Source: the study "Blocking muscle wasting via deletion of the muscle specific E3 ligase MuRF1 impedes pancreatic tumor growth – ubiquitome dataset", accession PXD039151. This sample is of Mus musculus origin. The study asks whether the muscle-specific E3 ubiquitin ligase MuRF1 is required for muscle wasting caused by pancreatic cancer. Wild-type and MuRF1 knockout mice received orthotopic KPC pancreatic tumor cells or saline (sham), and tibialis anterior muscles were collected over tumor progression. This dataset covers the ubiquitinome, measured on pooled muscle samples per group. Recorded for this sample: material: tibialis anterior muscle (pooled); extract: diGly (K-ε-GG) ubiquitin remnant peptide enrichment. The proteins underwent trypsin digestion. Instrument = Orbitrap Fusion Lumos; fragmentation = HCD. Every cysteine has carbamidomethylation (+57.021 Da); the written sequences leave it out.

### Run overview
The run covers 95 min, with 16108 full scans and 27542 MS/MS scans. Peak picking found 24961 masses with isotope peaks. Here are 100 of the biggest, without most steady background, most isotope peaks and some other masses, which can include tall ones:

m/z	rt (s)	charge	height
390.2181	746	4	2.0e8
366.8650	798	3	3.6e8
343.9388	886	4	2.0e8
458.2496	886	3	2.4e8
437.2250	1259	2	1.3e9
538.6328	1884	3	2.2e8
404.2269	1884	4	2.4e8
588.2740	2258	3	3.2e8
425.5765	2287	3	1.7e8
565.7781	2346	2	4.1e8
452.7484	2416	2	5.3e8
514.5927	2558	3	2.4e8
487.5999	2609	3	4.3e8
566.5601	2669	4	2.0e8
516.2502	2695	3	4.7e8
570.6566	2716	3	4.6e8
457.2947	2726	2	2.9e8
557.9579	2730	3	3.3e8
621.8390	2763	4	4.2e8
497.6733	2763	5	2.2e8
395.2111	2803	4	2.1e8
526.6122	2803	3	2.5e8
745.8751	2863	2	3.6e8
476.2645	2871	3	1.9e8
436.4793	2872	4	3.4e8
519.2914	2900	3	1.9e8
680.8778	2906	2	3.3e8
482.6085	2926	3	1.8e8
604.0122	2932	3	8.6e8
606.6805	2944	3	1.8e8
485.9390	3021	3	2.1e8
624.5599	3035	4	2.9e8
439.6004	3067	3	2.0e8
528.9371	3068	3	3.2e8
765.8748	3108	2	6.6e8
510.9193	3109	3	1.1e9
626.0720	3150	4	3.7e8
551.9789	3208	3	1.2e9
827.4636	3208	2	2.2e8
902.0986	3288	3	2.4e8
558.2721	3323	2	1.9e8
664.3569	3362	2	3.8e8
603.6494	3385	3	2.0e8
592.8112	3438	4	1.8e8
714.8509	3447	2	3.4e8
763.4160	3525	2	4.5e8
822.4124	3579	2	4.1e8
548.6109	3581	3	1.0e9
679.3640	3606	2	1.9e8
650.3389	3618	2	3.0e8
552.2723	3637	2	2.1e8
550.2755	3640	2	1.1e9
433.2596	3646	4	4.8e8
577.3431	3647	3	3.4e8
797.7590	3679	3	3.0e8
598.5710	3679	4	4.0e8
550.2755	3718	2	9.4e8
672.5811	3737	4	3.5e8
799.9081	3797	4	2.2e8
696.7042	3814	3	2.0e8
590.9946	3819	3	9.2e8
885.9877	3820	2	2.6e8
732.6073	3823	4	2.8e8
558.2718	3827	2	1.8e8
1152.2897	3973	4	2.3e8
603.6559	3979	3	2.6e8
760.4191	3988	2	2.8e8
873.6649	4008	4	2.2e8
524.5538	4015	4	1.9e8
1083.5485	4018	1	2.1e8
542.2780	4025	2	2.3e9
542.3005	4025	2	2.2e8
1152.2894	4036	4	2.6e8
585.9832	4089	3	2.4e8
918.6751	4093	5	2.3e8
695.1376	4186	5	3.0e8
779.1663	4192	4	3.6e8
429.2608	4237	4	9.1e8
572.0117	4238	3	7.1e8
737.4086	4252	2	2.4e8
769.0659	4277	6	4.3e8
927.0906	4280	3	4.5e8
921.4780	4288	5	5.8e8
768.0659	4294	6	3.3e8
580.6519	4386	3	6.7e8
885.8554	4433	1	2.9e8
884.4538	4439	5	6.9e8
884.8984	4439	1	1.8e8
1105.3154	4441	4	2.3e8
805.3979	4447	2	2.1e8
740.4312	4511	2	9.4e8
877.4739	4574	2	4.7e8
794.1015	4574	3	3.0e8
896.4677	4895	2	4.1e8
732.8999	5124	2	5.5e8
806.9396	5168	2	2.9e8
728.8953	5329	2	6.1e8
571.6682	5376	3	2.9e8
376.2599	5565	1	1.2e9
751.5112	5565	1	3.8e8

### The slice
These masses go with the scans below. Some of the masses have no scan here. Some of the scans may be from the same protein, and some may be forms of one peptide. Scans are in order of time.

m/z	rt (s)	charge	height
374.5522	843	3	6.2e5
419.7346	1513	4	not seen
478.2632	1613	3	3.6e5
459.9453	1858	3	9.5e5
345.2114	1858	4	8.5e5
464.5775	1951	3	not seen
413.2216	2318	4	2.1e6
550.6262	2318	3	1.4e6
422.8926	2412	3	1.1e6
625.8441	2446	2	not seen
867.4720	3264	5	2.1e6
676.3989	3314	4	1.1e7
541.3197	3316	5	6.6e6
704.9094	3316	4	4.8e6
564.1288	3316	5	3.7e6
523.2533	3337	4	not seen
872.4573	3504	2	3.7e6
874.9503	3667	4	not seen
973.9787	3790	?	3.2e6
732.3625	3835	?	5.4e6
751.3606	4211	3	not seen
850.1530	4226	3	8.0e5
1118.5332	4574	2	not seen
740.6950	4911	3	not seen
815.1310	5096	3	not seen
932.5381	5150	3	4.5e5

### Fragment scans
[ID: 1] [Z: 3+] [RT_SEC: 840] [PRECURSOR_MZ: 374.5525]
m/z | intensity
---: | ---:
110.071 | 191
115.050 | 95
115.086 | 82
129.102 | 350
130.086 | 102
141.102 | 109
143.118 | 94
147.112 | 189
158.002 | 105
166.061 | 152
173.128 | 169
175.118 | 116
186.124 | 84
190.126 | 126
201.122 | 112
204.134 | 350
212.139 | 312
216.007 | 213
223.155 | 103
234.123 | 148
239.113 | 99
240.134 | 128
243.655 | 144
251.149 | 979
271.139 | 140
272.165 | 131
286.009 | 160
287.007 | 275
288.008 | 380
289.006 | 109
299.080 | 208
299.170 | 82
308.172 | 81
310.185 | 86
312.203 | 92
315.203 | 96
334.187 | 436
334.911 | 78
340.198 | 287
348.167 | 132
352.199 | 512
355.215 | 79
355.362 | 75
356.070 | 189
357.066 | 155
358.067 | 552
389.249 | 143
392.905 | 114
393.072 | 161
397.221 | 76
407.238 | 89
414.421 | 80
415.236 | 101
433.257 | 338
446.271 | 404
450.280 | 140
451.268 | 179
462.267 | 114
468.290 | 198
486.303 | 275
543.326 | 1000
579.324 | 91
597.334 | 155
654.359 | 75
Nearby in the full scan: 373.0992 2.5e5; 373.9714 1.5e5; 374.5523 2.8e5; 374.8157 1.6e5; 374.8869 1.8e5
Fragment matches: 110.071 is imm. H, 129.102 is y1-H2O, 130.086 is y1-NH3, 147.112 is y1, 173.128 is internal TV-CO, 186.124 is y2-H2O, 201.122 is internal TV, 204.134 is y2, 223.155 is a2, 239.113 is internal HT, 251.149 is b2, 272.165 is y4++, 312.203 is internal PK(gg)-CO, 334.187 is b3-H2O, 340.198 is internal PK(gg), 352.199 is b3, 397.221 is internal PK(gg)G, 433.257 is b4-H2O, 446.271 is y3, 451.268 is b4, 543.326 is y4, 579.324 is b5, 654.359 is y5-NH3
Peptide: LHTVQPK(gg)GK (prob. 99%)
From: 26S proteasome non-ATPase regulatory subunit 4 (Psmd4, O35226)

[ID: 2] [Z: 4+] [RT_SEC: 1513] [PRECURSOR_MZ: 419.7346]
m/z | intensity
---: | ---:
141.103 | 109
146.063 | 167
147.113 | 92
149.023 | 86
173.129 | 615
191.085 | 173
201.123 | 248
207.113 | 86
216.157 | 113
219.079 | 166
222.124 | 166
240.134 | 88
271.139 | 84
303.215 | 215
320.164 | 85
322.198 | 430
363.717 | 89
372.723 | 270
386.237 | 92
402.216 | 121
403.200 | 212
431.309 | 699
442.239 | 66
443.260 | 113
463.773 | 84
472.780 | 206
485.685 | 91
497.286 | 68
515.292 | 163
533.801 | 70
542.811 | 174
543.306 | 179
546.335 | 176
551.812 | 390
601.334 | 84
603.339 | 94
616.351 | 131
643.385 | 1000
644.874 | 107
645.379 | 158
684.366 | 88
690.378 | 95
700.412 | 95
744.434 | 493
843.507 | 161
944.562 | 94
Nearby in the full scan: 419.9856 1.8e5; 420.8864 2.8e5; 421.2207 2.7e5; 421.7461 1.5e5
Fragment matches: 147.113 is y1, 173.129 is internal SL-CO, 191.085 is a2, 201.123 is internal SL, 216.157 is y3++, 219.079 is b2, 303.215 is y2, 322.198 is y5++, 363.717 is y6-H2O++, 372.723 is y6++, 431.309 is y3, 443.260 is internal SLK(gg), 463.773 is y8-H2O++, 472.780 is y8++, 497.286 is internal PDKR, 542.811 is y10-H2O++, 543.306 is y10-NH3++, 546.335 is y4, 551.812 is y10++, 643.385 is y5, 744.434 is y6, 843.507 is y7, 944.562 is y8
Peptide: MSLK(gg)GTTVTPDKRK (prob. 99%)
From: Proteasomal ubiquitin receptor ADRM1 (Adrm1, Q9JKV1)

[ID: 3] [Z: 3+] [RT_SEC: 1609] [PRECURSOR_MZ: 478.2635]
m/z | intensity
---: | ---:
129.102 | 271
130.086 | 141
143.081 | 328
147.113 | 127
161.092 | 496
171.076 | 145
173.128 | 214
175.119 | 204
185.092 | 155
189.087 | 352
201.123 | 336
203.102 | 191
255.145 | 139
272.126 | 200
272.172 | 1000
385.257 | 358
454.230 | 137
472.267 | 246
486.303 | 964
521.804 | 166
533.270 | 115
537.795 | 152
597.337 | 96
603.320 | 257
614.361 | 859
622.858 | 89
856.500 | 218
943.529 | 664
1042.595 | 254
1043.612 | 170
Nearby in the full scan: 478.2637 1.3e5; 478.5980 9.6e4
Fragment matches: 161.092 is a2, 171.076 is b2-H2O, 173.128 is internal TV-CO, 175.119 is y1, 185.092 is internal TT-H2O, 189.087 is b2, 201.123 is internal TV, 203.102 is internal TT, 255.145 is y2-NH3, 272.126 is b3-H2O, 272.172 is y2, 385.257 is y3, 472.267 is y7++, 486.303 is y4, 521.804 is y8++, 597.337 is y5-NH3, 614.361 is y5, 622.858 is y10++, 856.500 is y6, 943.529 is y7, 1042.595 is y8
Peptide: STTTVSK(gg)QTLPR (prob. 99%)
From: LIM domain-binding protein 3 (Ldb3, Q9JKS4)

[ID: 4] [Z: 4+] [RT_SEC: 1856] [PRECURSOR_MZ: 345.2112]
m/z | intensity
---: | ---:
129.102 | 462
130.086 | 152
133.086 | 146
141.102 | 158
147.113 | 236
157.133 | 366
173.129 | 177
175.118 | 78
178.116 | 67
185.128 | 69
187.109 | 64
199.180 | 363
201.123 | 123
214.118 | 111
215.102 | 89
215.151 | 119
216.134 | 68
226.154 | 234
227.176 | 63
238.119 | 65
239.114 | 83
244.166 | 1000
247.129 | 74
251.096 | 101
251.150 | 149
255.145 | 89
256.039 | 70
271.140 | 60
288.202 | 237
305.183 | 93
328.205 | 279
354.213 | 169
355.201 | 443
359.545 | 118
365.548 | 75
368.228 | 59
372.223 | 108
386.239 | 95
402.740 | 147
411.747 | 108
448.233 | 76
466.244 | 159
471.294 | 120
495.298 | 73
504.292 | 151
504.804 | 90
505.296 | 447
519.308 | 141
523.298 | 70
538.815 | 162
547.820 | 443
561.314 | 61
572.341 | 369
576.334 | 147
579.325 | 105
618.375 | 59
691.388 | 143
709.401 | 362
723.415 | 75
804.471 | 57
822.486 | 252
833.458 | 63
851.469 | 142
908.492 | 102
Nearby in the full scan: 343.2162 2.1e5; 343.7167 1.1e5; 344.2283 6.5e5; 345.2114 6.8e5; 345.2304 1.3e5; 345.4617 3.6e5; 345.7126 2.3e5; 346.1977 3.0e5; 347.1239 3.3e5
Fragment matches: 129.102 is y1-H2O, 130.086 is y1-NH3, 147.113 is y1, 199.180 is a2, 226.154 is y2-H2O, 227.176 is b2, 244.166 is y2, 354.213 is y3-H2O, 355.201 is y6++, 372.223 is y3, 402.740 is y7-H2O++, 411.747 is y7++, 466.244 is internal HTVQ, 471.294 is y4, 495.298 is b8-NH3++, 572.341 is y5, 576.334 is y9++, 691.388 is y6-H2O, 709.401 is y6, 804.471 is y7-H2O, 822.486 is y7
Peptide: ILSK(gg)LHTVQPK (prob. 99%)
From: 26S proteasome non-ATPase regulatory subunit 4 (Psmd4, O35226)

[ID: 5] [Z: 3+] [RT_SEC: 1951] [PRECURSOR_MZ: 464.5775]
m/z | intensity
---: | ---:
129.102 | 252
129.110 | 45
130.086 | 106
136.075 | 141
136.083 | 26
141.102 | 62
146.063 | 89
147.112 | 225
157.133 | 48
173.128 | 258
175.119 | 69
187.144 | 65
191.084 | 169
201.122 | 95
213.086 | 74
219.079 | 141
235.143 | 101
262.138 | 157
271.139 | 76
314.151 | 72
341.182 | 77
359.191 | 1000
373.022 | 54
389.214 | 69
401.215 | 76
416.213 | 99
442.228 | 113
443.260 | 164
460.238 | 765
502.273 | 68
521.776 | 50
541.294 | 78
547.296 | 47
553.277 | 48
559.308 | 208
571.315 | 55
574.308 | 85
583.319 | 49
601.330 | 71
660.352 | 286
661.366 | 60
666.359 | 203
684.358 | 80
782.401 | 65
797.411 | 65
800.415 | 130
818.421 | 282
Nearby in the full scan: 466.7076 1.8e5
Compared with scan 2, this peptide measures about 284.20 Da lighter. The peaks in common include that scan's b2 and y1. Shifted by that mass: that scan's y4 to 262.138 (y2 here), y5 to 359.191 (y3 here), y6 to 460.238 (y4 here), y7 to 559.308 (y5 here), y8 to 660.352 (y6 here).
Fragment matches: 129.102 is y1-H2O, 130.086 is y1-NH3, 147.112 is y1, 173.128 is internal SL-CO, 191.084 is a2, 201.122 is internal SL, 213.086 is internal PD, 219.079 is b2, 262.138 is y2, 314.151 is b3-H2O, 341.182 is y3-H2O, 359.191 is y3, 401.215 is internal K(gg)GT, 442.228 is y4-H2O, 443.260 is internal SLK(gg), 460.238 is y4, 521.776 is y9-H2O++, 541.294 is y5-H2O, 559.308 is y5, 660.352 is y6, 800.415 is y8-H2O, 818.421 is y8
Peptide: MSLK(gg)GTTVTPDK (prob. 99%)
From: Proteasomal ubiquitin receptor ADRM1 (Adrm1, Q9JKV1)

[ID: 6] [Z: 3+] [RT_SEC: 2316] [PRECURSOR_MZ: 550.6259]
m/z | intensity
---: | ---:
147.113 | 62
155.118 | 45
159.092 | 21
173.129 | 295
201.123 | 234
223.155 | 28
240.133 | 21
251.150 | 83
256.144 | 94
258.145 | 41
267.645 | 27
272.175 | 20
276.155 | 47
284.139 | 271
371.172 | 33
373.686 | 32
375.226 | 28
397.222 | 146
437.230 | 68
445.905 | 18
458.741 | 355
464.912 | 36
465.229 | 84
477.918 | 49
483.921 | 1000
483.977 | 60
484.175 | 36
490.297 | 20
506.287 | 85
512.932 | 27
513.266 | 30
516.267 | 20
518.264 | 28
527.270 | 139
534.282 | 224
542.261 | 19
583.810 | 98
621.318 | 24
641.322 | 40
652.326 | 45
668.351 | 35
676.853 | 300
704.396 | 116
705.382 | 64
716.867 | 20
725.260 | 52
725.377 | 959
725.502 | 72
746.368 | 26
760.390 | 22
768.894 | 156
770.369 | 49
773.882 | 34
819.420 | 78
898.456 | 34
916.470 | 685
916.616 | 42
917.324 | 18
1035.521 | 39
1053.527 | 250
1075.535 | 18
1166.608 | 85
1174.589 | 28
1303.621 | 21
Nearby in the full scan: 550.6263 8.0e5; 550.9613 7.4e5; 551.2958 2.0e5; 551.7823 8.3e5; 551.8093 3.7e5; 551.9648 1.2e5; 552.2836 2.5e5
Fragment matches: 147.113 is y1, 159.092 is imm. W, 173.129 is a2, 201.123 is b2, 223.155 is internal IH-CO, 251.150 is internal IH, 256.144 is internal PW-CO, 258.145 is y2-H2O, 276.155 is y2, 284.139 is internal PW, 371.172 is internal SPW, 375.226 is y3, 397.222 is internal PWI, 437.230 is internal WIH, 458.741 is y7++, 483.921 is y11+++, 512.932 is y12+++, 513.266 is y12+++ 13C, 518.264 is y8-H2O++, 527.270 is y8++, 534.282 is internal PWIH, 583.810 is y9++, 641.322 is internal PDSK(gg)V, 676.853 is y10++, 704.396 is y5, 716.867 is y11-NH3++, 725.377 is y11++, 760.390 is y12-NH3++, 768.894 is y12++, 770.369 is internal PDSK(gg)VE, 819.420 is y6, 898.456 is y7-H2O, 916.470 is y7, 1035.521 is y8-H2O, 1053.527 is y8, 1166.608 is y9
Peptide: LSPWIHPDSK(gg)VEK (prob. 99%)
From: Protein arginine N-methyltransferase 5 (Prmt5, Q8CIG8)

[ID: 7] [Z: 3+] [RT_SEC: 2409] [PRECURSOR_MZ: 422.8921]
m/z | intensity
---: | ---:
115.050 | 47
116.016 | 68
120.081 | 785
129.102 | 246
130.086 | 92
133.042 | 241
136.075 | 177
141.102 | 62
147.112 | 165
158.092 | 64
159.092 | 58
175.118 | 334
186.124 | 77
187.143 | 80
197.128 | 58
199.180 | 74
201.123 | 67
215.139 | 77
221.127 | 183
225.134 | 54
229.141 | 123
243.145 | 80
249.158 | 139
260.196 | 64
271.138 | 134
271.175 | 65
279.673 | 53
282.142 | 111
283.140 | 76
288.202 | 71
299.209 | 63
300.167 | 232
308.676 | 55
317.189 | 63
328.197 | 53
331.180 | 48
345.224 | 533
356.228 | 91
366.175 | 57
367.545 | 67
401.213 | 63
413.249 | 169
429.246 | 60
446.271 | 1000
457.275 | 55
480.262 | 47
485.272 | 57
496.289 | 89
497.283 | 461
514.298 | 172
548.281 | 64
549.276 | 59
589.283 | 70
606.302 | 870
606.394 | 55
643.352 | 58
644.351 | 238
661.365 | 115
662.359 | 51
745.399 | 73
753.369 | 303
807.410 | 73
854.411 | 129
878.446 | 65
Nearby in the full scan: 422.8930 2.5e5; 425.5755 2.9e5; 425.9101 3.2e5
Fragment matches: 120.081 is imm. F, 133.042 is imm. C(cam), 158.092 is y1-NH3, 175.118 is y1, 187.143 is internal IT-CO, 197.128 is internal IT-H2O, 215.139 is internal IT, 271.175 is y2-NH3, 283.140 is b2-NH3, 288.202 is y2, 300.167 is b2, 328.197 is y3-NH3, 345.224 is y3, 356.228 is internal K(gg)I, 413.249 is b3, 429.246 is y4-NH3, 446.271 is y4, 457.275 is internal K(gg)IT, 496.289 is b4-H2O, 514.298 is b4, 606.302 is y5, 643.352 is b5-H2O, 661.365 is b5, 753.369 is y6, 854.411 is y7
Peptide: GK(gg)ITFCTGIR (prob. 99%)
From: 26S proteasome non-ATPase regulatory subunit 4 (Psmd4, O35226)

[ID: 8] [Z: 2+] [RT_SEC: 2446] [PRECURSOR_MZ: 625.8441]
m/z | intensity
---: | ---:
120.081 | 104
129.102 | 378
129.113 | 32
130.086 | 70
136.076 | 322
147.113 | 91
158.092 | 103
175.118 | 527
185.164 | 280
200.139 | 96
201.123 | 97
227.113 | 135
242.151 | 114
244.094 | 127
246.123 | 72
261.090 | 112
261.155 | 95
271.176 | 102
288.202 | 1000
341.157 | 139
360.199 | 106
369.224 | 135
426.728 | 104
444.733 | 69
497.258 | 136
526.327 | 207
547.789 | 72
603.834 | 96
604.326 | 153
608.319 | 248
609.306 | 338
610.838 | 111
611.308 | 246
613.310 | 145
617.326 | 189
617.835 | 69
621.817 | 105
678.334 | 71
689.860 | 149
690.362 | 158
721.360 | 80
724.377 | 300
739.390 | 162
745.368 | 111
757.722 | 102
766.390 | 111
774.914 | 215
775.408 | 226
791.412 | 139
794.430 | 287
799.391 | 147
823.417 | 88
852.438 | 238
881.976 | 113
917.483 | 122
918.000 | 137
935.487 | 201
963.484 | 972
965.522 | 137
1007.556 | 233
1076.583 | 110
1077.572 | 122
Fragment matches: no ion series assigned
Peptide: unidentified

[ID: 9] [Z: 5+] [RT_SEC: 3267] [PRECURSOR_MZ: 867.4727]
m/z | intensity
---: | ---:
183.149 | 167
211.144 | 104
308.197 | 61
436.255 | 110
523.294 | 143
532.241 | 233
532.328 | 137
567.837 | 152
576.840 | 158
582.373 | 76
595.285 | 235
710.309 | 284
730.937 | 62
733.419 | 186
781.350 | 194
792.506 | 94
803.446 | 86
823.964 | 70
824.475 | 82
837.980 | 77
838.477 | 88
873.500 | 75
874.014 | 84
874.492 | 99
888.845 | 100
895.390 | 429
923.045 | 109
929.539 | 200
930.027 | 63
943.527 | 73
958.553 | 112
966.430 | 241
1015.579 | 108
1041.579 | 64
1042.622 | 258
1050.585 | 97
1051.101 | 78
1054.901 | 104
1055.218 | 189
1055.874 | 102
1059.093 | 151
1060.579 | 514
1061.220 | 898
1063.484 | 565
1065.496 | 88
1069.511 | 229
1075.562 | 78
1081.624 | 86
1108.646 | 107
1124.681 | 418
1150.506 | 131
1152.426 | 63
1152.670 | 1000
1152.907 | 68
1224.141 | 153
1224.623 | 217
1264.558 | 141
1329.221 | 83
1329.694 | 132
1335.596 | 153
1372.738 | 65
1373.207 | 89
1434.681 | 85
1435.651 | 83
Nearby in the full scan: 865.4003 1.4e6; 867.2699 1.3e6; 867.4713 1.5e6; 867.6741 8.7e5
Fragment matches: 183.149 is internal PI-CO, 211.144 is internal PI, 308.197 is internal PIP, 436.255 is internal PPIQ, 532.241 is y9++, 567.837 is b11-H2O++, 576.840 is b11++, 582.373 is b5, 595.285 is y4, 710.309 is y5, 781.350 is y6, 792.506 is b7, 837.980 is b16++, 838.477 is b16++ 13C, 895.390 is y7, 966.430 is y8, 1063.484 is y9, 1069.511 is y18++, 1081.624 is b10, 1124.681 is a11, 1150.506 is y10, 1152.670 is b11, 1224.141 is y21++, 1264.558 is y11, 1335.596 is y12, 1372.738 is y37+++, 1434.681 is y13
Peptide: SKRPIPISTTAPPIQSPLPVIPHQK(gg)VVANSPANADYQER with an M+2 precursor (prob. 80%); SKRPIPISTTAPPIQSPLPVIPHQ(deam)K(gg)VVANSPANADYQER with an M+1 precursor (prob. 10%)
Either deamidation, or the instrument picked a heavier isotope.
From: a variant or close relative of LIM domain-binding protein 3 (Ldb3, Q9JKS4)

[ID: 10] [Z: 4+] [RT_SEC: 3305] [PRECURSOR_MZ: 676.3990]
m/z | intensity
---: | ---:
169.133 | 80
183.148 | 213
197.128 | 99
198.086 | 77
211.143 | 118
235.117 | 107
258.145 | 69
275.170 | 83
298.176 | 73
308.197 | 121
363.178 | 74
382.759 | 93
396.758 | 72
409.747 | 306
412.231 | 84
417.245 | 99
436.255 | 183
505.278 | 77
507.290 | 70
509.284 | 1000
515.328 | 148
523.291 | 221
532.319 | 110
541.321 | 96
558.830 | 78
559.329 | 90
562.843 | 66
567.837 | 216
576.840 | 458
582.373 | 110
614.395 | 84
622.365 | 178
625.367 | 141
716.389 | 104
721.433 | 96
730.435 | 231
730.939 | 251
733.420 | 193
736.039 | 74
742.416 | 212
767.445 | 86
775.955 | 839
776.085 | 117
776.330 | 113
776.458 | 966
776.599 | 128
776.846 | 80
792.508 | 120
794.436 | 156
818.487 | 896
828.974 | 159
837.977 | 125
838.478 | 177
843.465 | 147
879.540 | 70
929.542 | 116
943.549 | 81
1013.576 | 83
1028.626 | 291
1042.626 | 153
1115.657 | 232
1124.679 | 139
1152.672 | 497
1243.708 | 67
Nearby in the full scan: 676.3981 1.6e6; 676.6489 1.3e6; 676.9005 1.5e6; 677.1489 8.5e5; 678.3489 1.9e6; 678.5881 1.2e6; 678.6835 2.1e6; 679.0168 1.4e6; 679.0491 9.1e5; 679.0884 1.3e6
Fragment matches: 169.133 is internal PV-CO, 183.148 is internal PI-CO, 197.128 is internal PV, 211.143 is internal PI, 235.117 is internal PH, 258.145 is y2-NH3, 275.170 is y2, 298.176 is internal PIS, 308.197 is internal PIP, 363.178 is internal PHQ, 396.758 is b7++, 409.747 is y7++, 412.231 is y3, 417.245 is b12+++, 436.255 is internal PPIQ, 509.284 is y4, 532.319 is b10-H2O++, 541.321 is b10++, 567.837 is b11-H2O++, 576.840 is b11++, 582.373 is b5, 622.365 is y5, 625.367 is b12++, 721.433 is y6, 730.435 is b14++, 730.939 is b14++ 13C, 767.445 is y14-NH3++, 775.955 is y14++, 776.458 is y14++ 13C, 792.508 is b7, 818.487 is y7, 828.974 is b16-H2O++, 837.977 is b16++, 838.478 is b16++ 13C, 879.540 is b8, 1028.626 is y9, 1115.657 is y10, 1124.679 is a11, 1152.672 is b11, 1243.708 is y11
Peptide: SKRPIPISTTAPPIQSPLPVIPHQK (prob. 99%)
From: LIM domain-binding protein 3 (Ldb3, Q9JKS4)

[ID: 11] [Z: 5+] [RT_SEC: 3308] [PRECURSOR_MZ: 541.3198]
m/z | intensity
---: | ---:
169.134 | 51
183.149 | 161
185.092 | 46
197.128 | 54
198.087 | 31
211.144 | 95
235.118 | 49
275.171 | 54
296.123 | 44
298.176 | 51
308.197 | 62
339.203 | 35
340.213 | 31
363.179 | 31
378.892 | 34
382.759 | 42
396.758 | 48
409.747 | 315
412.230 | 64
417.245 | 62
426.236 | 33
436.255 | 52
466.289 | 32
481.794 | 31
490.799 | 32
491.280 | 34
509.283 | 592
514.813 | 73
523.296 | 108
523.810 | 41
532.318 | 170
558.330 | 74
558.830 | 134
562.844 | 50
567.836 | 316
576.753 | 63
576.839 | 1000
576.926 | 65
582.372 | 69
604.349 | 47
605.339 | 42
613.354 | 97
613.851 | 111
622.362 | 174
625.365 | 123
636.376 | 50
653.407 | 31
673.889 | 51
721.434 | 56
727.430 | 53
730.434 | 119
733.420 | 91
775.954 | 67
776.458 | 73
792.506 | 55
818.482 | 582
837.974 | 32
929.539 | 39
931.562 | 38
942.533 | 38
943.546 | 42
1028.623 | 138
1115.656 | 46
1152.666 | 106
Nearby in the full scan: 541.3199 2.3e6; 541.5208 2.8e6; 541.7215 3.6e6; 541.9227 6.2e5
The same neutral mass as scan 10, in a different charge state and at about the same time. Shared peaks include scan 10's y4, y5, y6, y7, y7++, y9, y10 and y14++.
Fragment matches: 169.134 is internal PV-CO, 183.149 is internal PI-CO, 185.092 is internal SP, 197.128 is internal PV, 211.144 is internal PI, 235.118 is internal PH, 275.171 is y2, 298.176 is internal PIS, 308.197 is internal PIP, 339.203 is internal PIQ, 340.213 is b6++, 363.179 is internal PHQ, 396.758 is b7++, 409.747 is y7++, 412.230 is y3, 417.245 is b12+++, 426.236 is internal PIQS, 436.255 is internal PPIQ, 466.289 is y8++, 481.794 is b9-H2O++, 490.799 is b9++, 509.283 is y4, 514.813 is y9++, 532.318 is b10-H2O++, 558.330 is y10++, 567.836 is b11-H2O++, 576.839 is b11++, 582.372 is b5, 605.339 is y5-NH3, 613.354 is y11-H2O++, 613.851 is y11-NH3++, 622.362 is y5, 625.365 is b12++, 673.889 is b13++, 721.434 is y6, 727.430 is y13++, 730.434 is b14++, 775.954 is y14++, 776.458 is y14++ 13C, 792.506 is b7, 818.482 is y7, 837.974 is b16++, 931.562 is y8, 1028.623 is y9, 1115.656 is y10, 1152.666 is b11
Peptide: SKRPIPISTTAPPIQSPLPVIPHQK (prob. 99%)
From: LIM domain-binding protein 3 (Ldb3, Q9JKS4)

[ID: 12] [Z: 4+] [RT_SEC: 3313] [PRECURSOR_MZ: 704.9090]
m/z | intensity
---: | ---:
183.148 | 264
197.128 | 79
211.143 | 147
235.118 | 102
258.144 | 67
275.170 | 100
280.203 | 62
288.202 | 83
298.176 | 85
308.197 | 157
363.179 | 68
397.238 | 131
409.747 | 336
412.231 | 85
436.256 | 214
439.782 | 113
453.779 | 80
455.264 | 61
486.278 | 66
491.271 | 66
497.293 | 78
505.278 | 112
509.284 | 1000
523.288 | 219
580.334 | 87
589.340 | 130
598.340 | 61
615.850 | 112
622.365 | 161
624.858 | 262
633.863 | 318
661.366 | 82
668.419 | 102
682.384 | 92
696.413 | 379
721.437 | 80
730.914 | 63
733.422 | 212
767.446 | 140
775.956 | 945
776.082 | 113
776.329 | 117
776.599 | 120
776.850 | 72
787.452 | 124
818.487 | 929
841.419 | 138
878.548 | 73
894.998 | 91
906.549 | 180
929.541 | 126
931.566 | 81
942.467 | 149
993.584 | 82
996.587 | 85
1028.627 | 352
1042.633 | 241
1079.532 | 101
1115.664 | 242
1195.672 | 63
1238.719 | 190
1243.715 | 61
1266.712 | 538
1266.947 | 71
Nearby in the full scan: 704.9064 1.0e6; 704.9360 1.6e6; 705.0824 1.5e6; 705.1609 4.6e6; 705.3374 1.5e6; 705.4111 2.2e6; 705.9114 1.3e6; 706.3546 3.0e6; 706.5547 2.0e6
Relative to scan 10, this peptide measures about 114.04 Da heavier. Shared peaks include that scan's y5, y6, y7, y7++, y9, y10, y11 and y14++. Moved by the same mass, divided by the ion's charge: scan 10's b5 to 696.413, b7 to 906.549, b7++ to 453.779, b8 to 993.584, b10++ to 598.340.
Fragment matches: 183.148 is internal PI-CO, 197.128 is internal PV, 211.143 is internal PI, 235.118 is internal PH, 258.144 is y2-NH3, 275.170 is y2, 298.176 is internal PIS, 308.197 is internal PIP, 363.179 is internal PHQ, 397.238 is b6++, 409.747 is y7++, 412.231 is y3, 436.256 is internal PPIQ, 453.779 is b7++, 455.264 is b12+++, 486.278 is b3, 491.271 is y4-H2O, 497.293 is b8++, 509.284 is y4, 523.288 is internal PPIQS, 589.340 is b10-H2O++, 598.340 is b10++, 622.365 is y5, 624.858 is b11-H2O++, 633.863 is b11++, 668.419 is a5, 682.384 is b12++, 696.413 is b5, 721.437 is y6, 730.914 is b13++, 767.446 is y14-NH3++, 775.956 is y14++, 787.452 is b14++, 818.487 is y7, 894.998 is b16++, 906.549 is b7, 931.566 is y8, 993.584 is b8, 1028.627 is y9, 1115.664 is y10, 1195.672 is b10, 1238.719 is a11, 1243.715 is y11, 1266.712 is b11
Peptide: SK(gg)RPIPISTTAPPIQSPLPVIPHQK (prob. 99%)
From: LIM domain-binding protein 3 (Ldb3, Q9JKS4)

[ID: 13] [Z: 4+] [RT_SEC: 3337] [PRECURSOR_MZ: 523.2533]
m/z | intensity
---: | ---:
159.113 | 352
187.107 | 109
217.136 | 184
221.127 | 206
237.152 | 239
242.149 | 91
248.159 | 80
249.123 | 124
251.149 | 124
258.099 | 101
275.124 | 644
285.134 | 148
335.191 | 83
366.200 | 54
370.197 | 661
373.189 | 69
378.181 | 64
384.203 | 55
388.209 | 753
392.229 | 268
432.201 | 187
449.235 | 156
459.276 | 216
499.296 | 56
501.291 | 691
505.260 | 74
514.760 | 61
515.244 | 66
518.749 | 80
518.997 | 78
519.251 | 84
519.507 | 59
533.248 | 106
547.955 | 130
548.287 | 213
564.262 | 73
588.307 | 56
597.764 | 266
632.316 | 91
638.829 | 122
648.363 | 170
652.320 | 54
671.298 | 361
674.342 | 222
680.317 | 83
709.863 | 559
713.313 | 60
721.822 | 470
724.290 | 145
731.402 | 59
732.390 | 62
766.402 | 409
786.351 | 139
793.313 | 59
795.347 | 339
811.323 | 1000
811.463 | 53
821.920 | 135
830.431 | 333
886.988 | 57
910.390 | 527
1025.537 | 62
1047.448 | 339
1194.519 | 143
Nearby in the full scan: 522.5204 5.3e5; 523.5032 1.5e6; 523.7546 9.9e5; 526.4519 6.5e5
Fragment matches: 159.113 is internal VS-CO, 187.107 is internal VS, 221.127 is internal FT-CO, 242.149 is b4-H2O++, 248.159 is y2, 249.123 is internal FT, 251.149 is b4++, 275.124 is b2, 285.134 is internal FH, 335.191 is y3, 366.200 is b6-H2O++, 370.197 is b3-H2O, 384.203 is internal FHV, 388.209 is b3, 432.201 is y4-NH3, 449.235 is y4, 501.291 is b4, 518.749 is prec-H2O++++, 518.997 is prec-NH3++++, 519.251 is prec-NH3++++ 13C, 519.507 is prec-NH3++++ 13C2, 533.248 is internal TFFH, 564.262 is y5, 597.764 is y10++, 648.363 is b5, 671.298 is y11++, 713.313 is y12-NH3++, 721.822 is y12++, 724.290 is y6, 731.402 is b6-H2O, 786.351 is y13-H2O++, 793.313 is y7-H2O, 795.347 is y13++, 811.323 is y7, 910.390 is y8, 1025.537 is b8-H2O, 1047.448 is y9, 1194.519 is y10
Peptide: HHLLFTFFHVSCDNSTK (prob. 99%)
From: Dedicator of cytokinesis protein 9 (Dock9, Q8BIK4)

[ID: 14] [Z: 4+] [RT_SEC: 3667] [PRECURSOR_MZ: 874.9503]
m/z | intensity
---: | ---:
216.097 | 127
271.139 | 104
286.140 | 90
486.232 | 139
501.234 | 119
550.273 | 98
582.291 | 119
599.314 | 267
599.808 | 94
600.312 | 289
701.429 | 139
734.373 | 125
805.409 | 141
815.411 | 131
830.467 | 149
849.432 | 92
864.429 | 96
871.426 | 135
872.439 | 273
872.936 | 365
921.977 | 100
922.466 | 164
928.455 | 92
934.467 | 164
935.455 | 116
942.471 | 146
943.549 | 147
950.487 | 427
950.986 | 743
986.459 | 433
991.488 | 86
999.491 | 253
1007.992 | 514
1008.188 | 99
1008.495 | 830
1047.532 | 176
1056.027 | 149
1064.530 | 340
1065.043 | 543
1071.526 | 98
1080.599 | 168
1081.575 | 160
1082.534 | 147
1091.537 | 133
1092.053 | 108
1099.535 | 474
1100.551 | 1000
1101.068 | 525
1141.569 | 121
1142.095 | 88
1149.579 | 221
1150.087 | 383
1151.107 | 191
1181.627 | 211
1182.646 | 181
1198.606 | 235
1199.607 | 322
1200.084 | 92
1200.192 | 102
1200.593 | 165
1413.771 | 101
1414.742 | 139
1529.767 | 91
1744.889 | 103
Fragment matches: no ion series assigned
Peptide: unknown

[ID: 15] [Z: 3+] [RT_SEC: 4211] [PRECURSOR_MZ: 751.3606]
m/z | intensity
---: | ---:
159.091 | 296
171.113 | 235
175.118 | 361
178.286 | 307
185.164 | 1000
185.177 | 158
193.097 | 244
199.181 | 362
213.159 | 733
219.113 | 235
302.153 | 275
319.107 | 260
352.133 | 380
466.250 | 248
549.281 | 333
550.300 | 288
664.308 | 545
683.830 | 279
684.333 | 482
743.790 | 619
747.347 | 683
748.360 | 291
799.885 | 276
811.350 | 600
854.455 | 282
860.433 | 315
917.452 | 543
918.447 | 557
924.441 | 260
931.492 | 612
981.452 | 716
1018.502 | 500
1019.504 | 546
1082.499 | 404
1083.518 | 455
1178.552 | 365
Fragment matches: 175.118 is y1, 185.164 is a2, 213.159 is b2, 302.153 is internal MGL, 319.107 is internal CTG, 352.133 is internal YMG, 549.281 is y4, 664.308 is y5, 747.347 is y6-CH4SO, 811.350 is y6, 860.433 is y7-CH4SO, 917.452 is y8-CH4SO, 924.441 is y7, 981.452 is y8, 1018.502 is y9-CH4SO, 1019.504 is y9-CH4SO 13C, 1082.499 is y9
Peptide: LVYMGLLGYCTGLM(ox)DNM(ox)LR (prob. 90%)
From: NADH dehydrogenase [ubiquinone] 1 subunit C2 (Ndufc2, Q9CQ54)

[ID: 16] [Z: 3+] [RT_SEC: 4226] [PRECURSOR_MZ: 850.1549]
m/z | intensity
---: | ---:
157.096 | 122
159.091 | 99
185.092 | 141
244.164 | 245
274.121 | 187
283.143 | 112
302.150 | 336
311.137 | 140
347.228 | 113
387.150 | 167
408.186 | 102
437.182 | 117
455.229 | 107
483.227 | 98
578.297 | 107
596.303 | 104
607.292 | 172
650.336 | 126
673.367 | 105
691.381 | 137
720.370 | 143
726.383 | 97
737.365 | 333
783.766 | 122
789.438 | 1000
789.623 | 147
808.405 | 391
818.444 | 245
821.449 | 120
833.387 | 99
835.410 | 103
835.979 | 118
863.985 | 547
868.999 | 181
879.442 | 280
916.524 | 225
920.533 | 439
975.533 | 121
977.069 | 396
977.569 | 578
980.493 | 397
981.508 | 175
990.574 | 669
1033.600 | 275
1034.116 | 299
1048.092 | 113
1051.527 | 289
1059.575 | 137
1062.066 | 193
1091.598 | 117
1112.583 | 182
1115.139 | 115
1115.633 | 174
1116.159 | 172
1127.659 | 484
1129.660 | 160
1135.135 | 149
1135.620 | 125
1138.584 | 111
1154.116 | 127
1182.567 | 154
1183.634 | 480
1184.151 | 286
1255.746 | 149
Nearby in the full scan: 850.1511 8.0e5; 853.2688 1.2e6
Fragment matches: 302.150 is b3-H2O, 347.228 is y3, 455.229 is a4, 483.227 is b4, 578.297 is b5-H2O, 596.303 is b5, 691.381 is b6-H2O, 863.985 is y17++, 920.533 is y18++, 977.069 is y19++, 977.569 is y19++ 13C, 1033.600 is y20++, 1115.139 is y21++, 1115.633 is y21++ 13C, 1127.659 is y10, 1255.746 is y11
Peptide: ATFYLLIGSANAAKPDLDKVISLK (prob. 90%)
From: Mitochondrial import receptor subunit TOM70 (Tomm70, Q9CZW5)

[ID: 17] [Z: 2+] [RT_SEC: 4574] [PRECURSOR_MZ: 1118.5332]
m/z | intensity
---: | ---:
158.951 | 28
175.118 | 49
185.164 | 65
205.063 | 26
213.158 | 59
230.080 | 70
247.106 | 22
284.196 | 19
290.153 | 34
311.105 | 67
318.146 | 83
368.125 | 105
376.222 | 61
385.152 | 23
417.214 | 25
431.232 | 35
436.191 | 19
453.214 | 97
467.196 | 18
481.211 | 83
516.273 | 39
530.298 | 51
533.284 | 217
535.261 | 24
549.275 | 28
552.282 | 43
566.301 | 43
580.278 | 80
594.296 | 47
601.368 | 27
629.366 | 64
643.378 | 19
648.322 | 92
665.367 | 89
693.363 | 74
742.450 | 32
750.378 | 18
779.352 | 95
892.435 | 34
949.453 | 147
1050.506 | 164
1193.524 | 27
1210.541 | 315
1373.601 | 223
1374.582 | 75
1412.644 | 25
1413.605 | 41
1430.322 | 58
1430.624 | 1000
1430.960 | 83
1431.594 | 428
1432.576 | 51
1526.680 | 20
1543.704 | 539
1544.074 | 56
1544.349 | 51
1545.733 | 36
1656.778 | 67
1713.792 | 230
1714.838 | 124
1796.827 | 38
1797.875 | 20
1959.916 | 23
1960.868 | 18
Against scan 15, the neutral mass is about 16.01 Da lighter. The peaks in common include scan 15's b2 and y1. Shifted by that mass: scan 15's y4 to 533.284.
Fragment matches: 175.118 is y1, 185.164 is a2, 205.063 is internal M(ox)G, 213.158 is b2, 284.196 is internal GLL, 311.105 is internal YM(ox), 318.146 is internal M(ox)GL, 368.125 is internal YM(ox)G, 376.222 is b3, 431.232 is internal M(ox)GLL, 467.196 is internal VYM(ox)G, 481.211 is internal YM(ox)GL, 533.284 is y4, 552.282 is a5, 580.278 is b5, 629.366 is b6-CH4SO, 648.322 is y5, 665.367 is a6, 693.363 is b6, 742.450 is b7-CH4SO, 779.352 is y6, 892.435 is y7, 949.453 is y8, 1050.506 is y9, 1193.524 is y10-NH3, 1210.541 is y10, 1373.601 is y11, 1413.605 is y12-NH3, 1430.624 is y12, 1526.680 is y13-NH3, 1543.704 is y13, 1656.778 is y14, 1713.792 is y15, 1959.916 is y17-CH4SO
Peptide: LVYM(ox)GLLGYCTGLMDNMLR (prob. 99%)
From: NADH dehydrogenase [ubiquinone] 1 subunit C2 (Ndufc2, Q9CQ54)

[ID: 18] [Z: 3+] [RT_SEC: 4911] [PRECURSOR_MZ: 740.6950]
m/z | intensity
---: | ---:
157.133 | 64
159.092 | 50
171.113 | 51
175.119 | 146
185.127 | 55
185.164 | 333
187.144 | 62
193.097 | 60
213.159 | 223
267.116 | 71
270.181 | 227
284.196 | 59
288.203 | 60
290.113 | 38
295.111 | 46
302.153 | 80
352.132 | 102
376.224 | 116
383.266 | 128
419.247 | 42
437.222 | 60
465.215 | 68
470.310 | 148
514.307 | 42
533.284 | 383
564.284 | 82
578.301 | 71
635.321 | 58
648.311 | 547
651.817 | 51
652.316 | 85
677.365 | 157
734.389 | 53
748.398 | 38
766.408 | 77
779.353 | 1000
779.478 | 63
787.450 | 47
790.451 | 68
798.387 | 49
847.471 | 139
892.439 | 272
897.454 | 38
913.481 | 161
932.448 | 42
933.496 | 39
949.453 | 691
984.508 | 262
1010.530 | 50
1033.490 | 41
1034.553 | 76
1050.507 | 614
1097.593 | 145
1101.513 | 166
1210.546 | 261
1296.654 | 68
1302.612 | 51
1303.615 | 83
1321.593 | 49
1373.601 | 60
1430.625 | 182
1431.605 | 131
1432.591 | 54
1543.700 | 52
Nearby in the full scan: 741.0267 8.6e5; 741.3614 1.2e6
Compared with scan 17, this peptide measures about 15.99 Da lighter. The peaks in common include that scan's y6, y7, y8, y9, y10, y11, y12 and y13. Moved by the same mass: scan 17's b5 to 564.284, b6 to 677.365.
Fragment matches: 175.119 is y1, 185.164 is a2, 213.159 is b2, 267.116 is internal YM-CO, 284.196 is internal GLL, 288.203 is y2, 295.111 is internal YM, 302.153 is internal MGL, 352.132 is internal YMG, 376.224 is b3, 419.247 is y3, 465.215 is internal YMGL, 533.284 is y4, 564.284 is b5, 648.311 is y5, 677.365 is b6, 779.353 is y6, 790.451 is b7, 847.471 is b8, 892.439 is y7, 949.453 is y8, 1010.530 is b9, 1033.490 is y9-NH3, 1050.507 is y9, 1210.546 is y10, 1373.601 is y11, 1430.625 is y12, 1543.700 is y13
Peptide: LVYMGLLGYCTGLMDNMLR (prob. 99%)
From: NADH dehydrogenase [ubiquinone] 1 subunit C2 (Ndufc2, Q9CQ54)
Looks chimeric with: GLVLIAFSQYLQK [z=2] - 171.113 is b2, 270.181 is b3, 383.266 is b4, 766.408 is y6, 913.481 is y7, 984.508 is y8, 1097.593 is y9

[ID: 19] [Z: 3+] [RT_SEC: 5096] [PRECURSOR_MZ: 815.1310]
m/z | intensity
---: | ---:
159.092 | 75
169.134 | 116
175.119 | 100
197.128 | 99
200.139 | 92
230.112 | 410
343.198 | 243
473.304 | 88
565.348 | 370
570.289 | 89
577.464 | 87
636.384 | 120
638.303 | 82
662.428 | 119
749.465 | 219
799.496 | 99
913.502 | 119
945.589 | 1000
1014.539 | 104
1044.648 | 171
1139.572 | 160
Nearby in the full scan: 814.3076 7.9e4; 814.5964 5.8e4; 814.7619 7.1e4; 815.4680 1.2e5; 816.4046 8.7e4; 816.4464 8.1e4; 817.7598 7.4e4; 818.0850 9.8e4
Fragment matches: 169.134 is internal VP-CO, 197.128 is internal VP, 230.112 is b2, 343.198 is b3, 473.304 is y9++, 565.348 is y5, 636.384 is y6, 749.465 is y7, 945.589 is y9, 1044.648 is y10, 1139.572 is b10
Peptide: TQLVSYIYNGFLVPVLAPALHK (prob. 90%)
From: FHF complex subunit HOOK-interacting protein 1A (Fhip1a, Q505K2)

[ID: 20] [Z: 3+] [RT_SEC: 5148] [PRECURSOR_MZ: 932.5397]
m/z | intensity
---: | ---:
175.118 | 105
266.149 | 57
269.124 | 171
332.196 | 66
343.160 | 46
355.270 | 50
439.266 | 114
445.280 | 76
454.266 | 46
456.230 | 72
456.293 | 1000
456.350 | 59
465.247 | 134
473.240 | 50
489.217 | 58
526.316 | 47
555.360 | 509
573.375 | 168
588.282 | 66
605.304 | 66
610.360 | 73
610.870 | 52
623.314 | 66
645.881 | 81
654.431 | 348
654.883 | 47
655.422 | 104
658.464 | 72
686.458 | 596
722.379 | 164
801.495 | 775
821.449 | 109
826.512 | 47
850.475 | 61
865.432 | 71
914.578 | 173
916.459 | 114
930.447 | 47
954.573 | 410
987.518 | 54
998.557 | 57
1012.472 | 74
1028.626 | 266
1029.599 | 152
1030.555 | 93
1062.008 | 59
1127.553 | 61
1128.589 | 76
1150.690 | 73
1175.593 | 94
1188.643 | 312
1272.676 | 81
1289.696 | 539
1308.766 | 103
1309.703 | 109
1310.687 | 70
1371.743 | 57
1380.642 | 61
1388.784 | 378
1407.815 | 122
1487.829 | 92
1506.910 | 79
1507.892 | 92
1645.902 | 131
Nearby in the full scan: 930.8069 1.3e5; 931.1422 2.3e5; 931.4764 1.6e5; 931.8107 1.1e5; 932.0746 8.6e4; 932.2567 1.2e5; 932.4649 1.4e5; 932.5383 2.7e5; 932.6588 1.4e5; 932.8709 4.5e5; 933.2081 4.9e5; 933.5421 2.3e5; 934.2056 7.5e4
Fragment matches: 175.118 is y1, 269.124 is internal PGN, 332.196 is internal IFA, 355.270 is b3, 439.266 is y4-NH3, 445.280 is internal IIFA, 454.266 is internal PVSAV, 456.293 is y4, 465.247 is internal PGNPV, 526.316 is b10++, 555.360 is y5, 573.375 is b5, 610.360 is b12-H2O++, 645.881 is b13-H2O++, 654.431 is y6, 654.883 is b13++, 658.464 is a6, 686.458 is b6, 801.495 is y7, 914.578 is y8, 954.573 is b9, 1028.626 is y9, 1150.690 is b11, 1188.643 is y10, 1272.676 is y11-NH3, 1289.696 is y11, 1308.766 is b13, 1371.743 is y12-NH3, 1388.784 is y12, 1407.815 is b14, 1487.829 is y13, 1506.910 is b15, 1645.902 is y15
Peptide: KIIFALPGNPVSAVVTCNLFVVPALR (prob. 99%)
From: Gephyrin (Gphn, Q8BUV3)

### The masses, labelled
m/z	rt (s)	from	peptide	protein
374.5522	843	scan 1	LHTVQPK(gg)GK	Psmd4
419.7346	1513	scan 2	MSLK(gg)GTTVTPDKRK	Adrm1
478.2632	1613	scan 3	STTTVSK(gg)QTLPR	Ldb3
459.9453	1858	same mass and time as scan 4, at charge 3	ILSK(gg)LHTVQPK	Psmd4
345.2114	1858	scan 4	ILSK(gg)LHTVQPK	Psmd4
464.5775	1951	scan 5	MSLK(gg)GTTVTPDK	Adrm1
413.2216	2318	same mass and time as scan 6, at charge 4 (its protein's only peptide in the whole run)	LSPWIHPDSK(gg)VEK	Prmt5 (rests on one peptide)
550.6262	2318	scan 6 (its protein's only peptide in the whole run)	LSPWIHPDSK(gg)VEK	Prmt5 (rests on one peptide)
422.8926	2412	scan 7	GK(gg)ITFCTGIR	Psmd4
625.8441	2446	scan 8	unknown	-
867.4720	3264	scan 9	SKRPIPISTTAPPIQSPLPVIPHQK(gg)VVANSPANADYQER with an M+2 precursor (uncertain)	a variant or close relative of Ldb3
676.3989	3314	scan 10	SKRPIPISTTAPPIQSPLPVIPHQK	Ldb3
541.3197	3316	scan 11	SKRPIPISTTAPPIQSPLPVIPHQK	Ldb3
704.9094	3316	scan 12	SK(gg)RPIPISTTAPPIQSPLPVIPHQK	Ldb3
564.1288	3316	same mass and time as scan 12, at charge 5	SK(gg)RPIPISTTAPPIQSPLPVIPHQK	Ldb3
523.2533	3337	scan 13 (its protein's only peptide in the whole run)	HHLLFTFFHVSCDNSTK	Dock9 (rests on one peptide)
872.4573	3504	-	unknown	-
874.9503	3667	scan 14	unknown	-
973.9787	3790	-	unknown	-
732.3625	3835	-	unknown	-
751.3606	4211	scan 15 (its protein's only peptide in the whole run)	LVYMGLLGYCTGLM(ox)DNM(ox)LR	Ndufc2 (rests on one peptide)
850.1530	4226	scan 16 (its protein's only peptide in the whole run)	ATFYLLIGSANAAKPDLDKVISLK	Tomm70 (rests on one peptide)
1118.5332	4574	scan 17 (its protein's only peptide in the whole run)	LVYM(ox)GLLGYCTGLMDNMLR	Ndufc2 (rests on one peptide)
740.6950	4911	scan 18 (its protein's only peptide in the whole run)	LVYMGLLGYCTGLMDNMLR	Ndufc2 (rests on one peptide)
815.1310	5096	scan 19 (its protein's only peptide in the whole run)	TQLVSYIYNGFLVPVLAPALHK	Fhip1a (rests on one peptide)
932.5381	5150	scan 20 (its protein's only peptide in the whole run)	KIIFALPGNPVSAVVTCNLFVVPALR	Gphn (rests on one peptide)

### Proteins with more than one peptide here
- Scans 1, 4 and 7: 3 peptides of 26S proteasome non-ATPase regulatory subunit 4 (Psmd4, O35226). These scans cover residues 71-91 of its 376 residues.
- Scans 2 and 5: 2 peptides of Proteasomal ubiquitin receptor ADRM1 (Adrm1, Q9JKV1). These scans cover residues 31-44 of its 407 residues.
- Scans 3, 9, 10, 11 and 12: 3 peptides of LIM domain-binding protein 3 (Ldb3, Q9JKS4) or of its close relatives.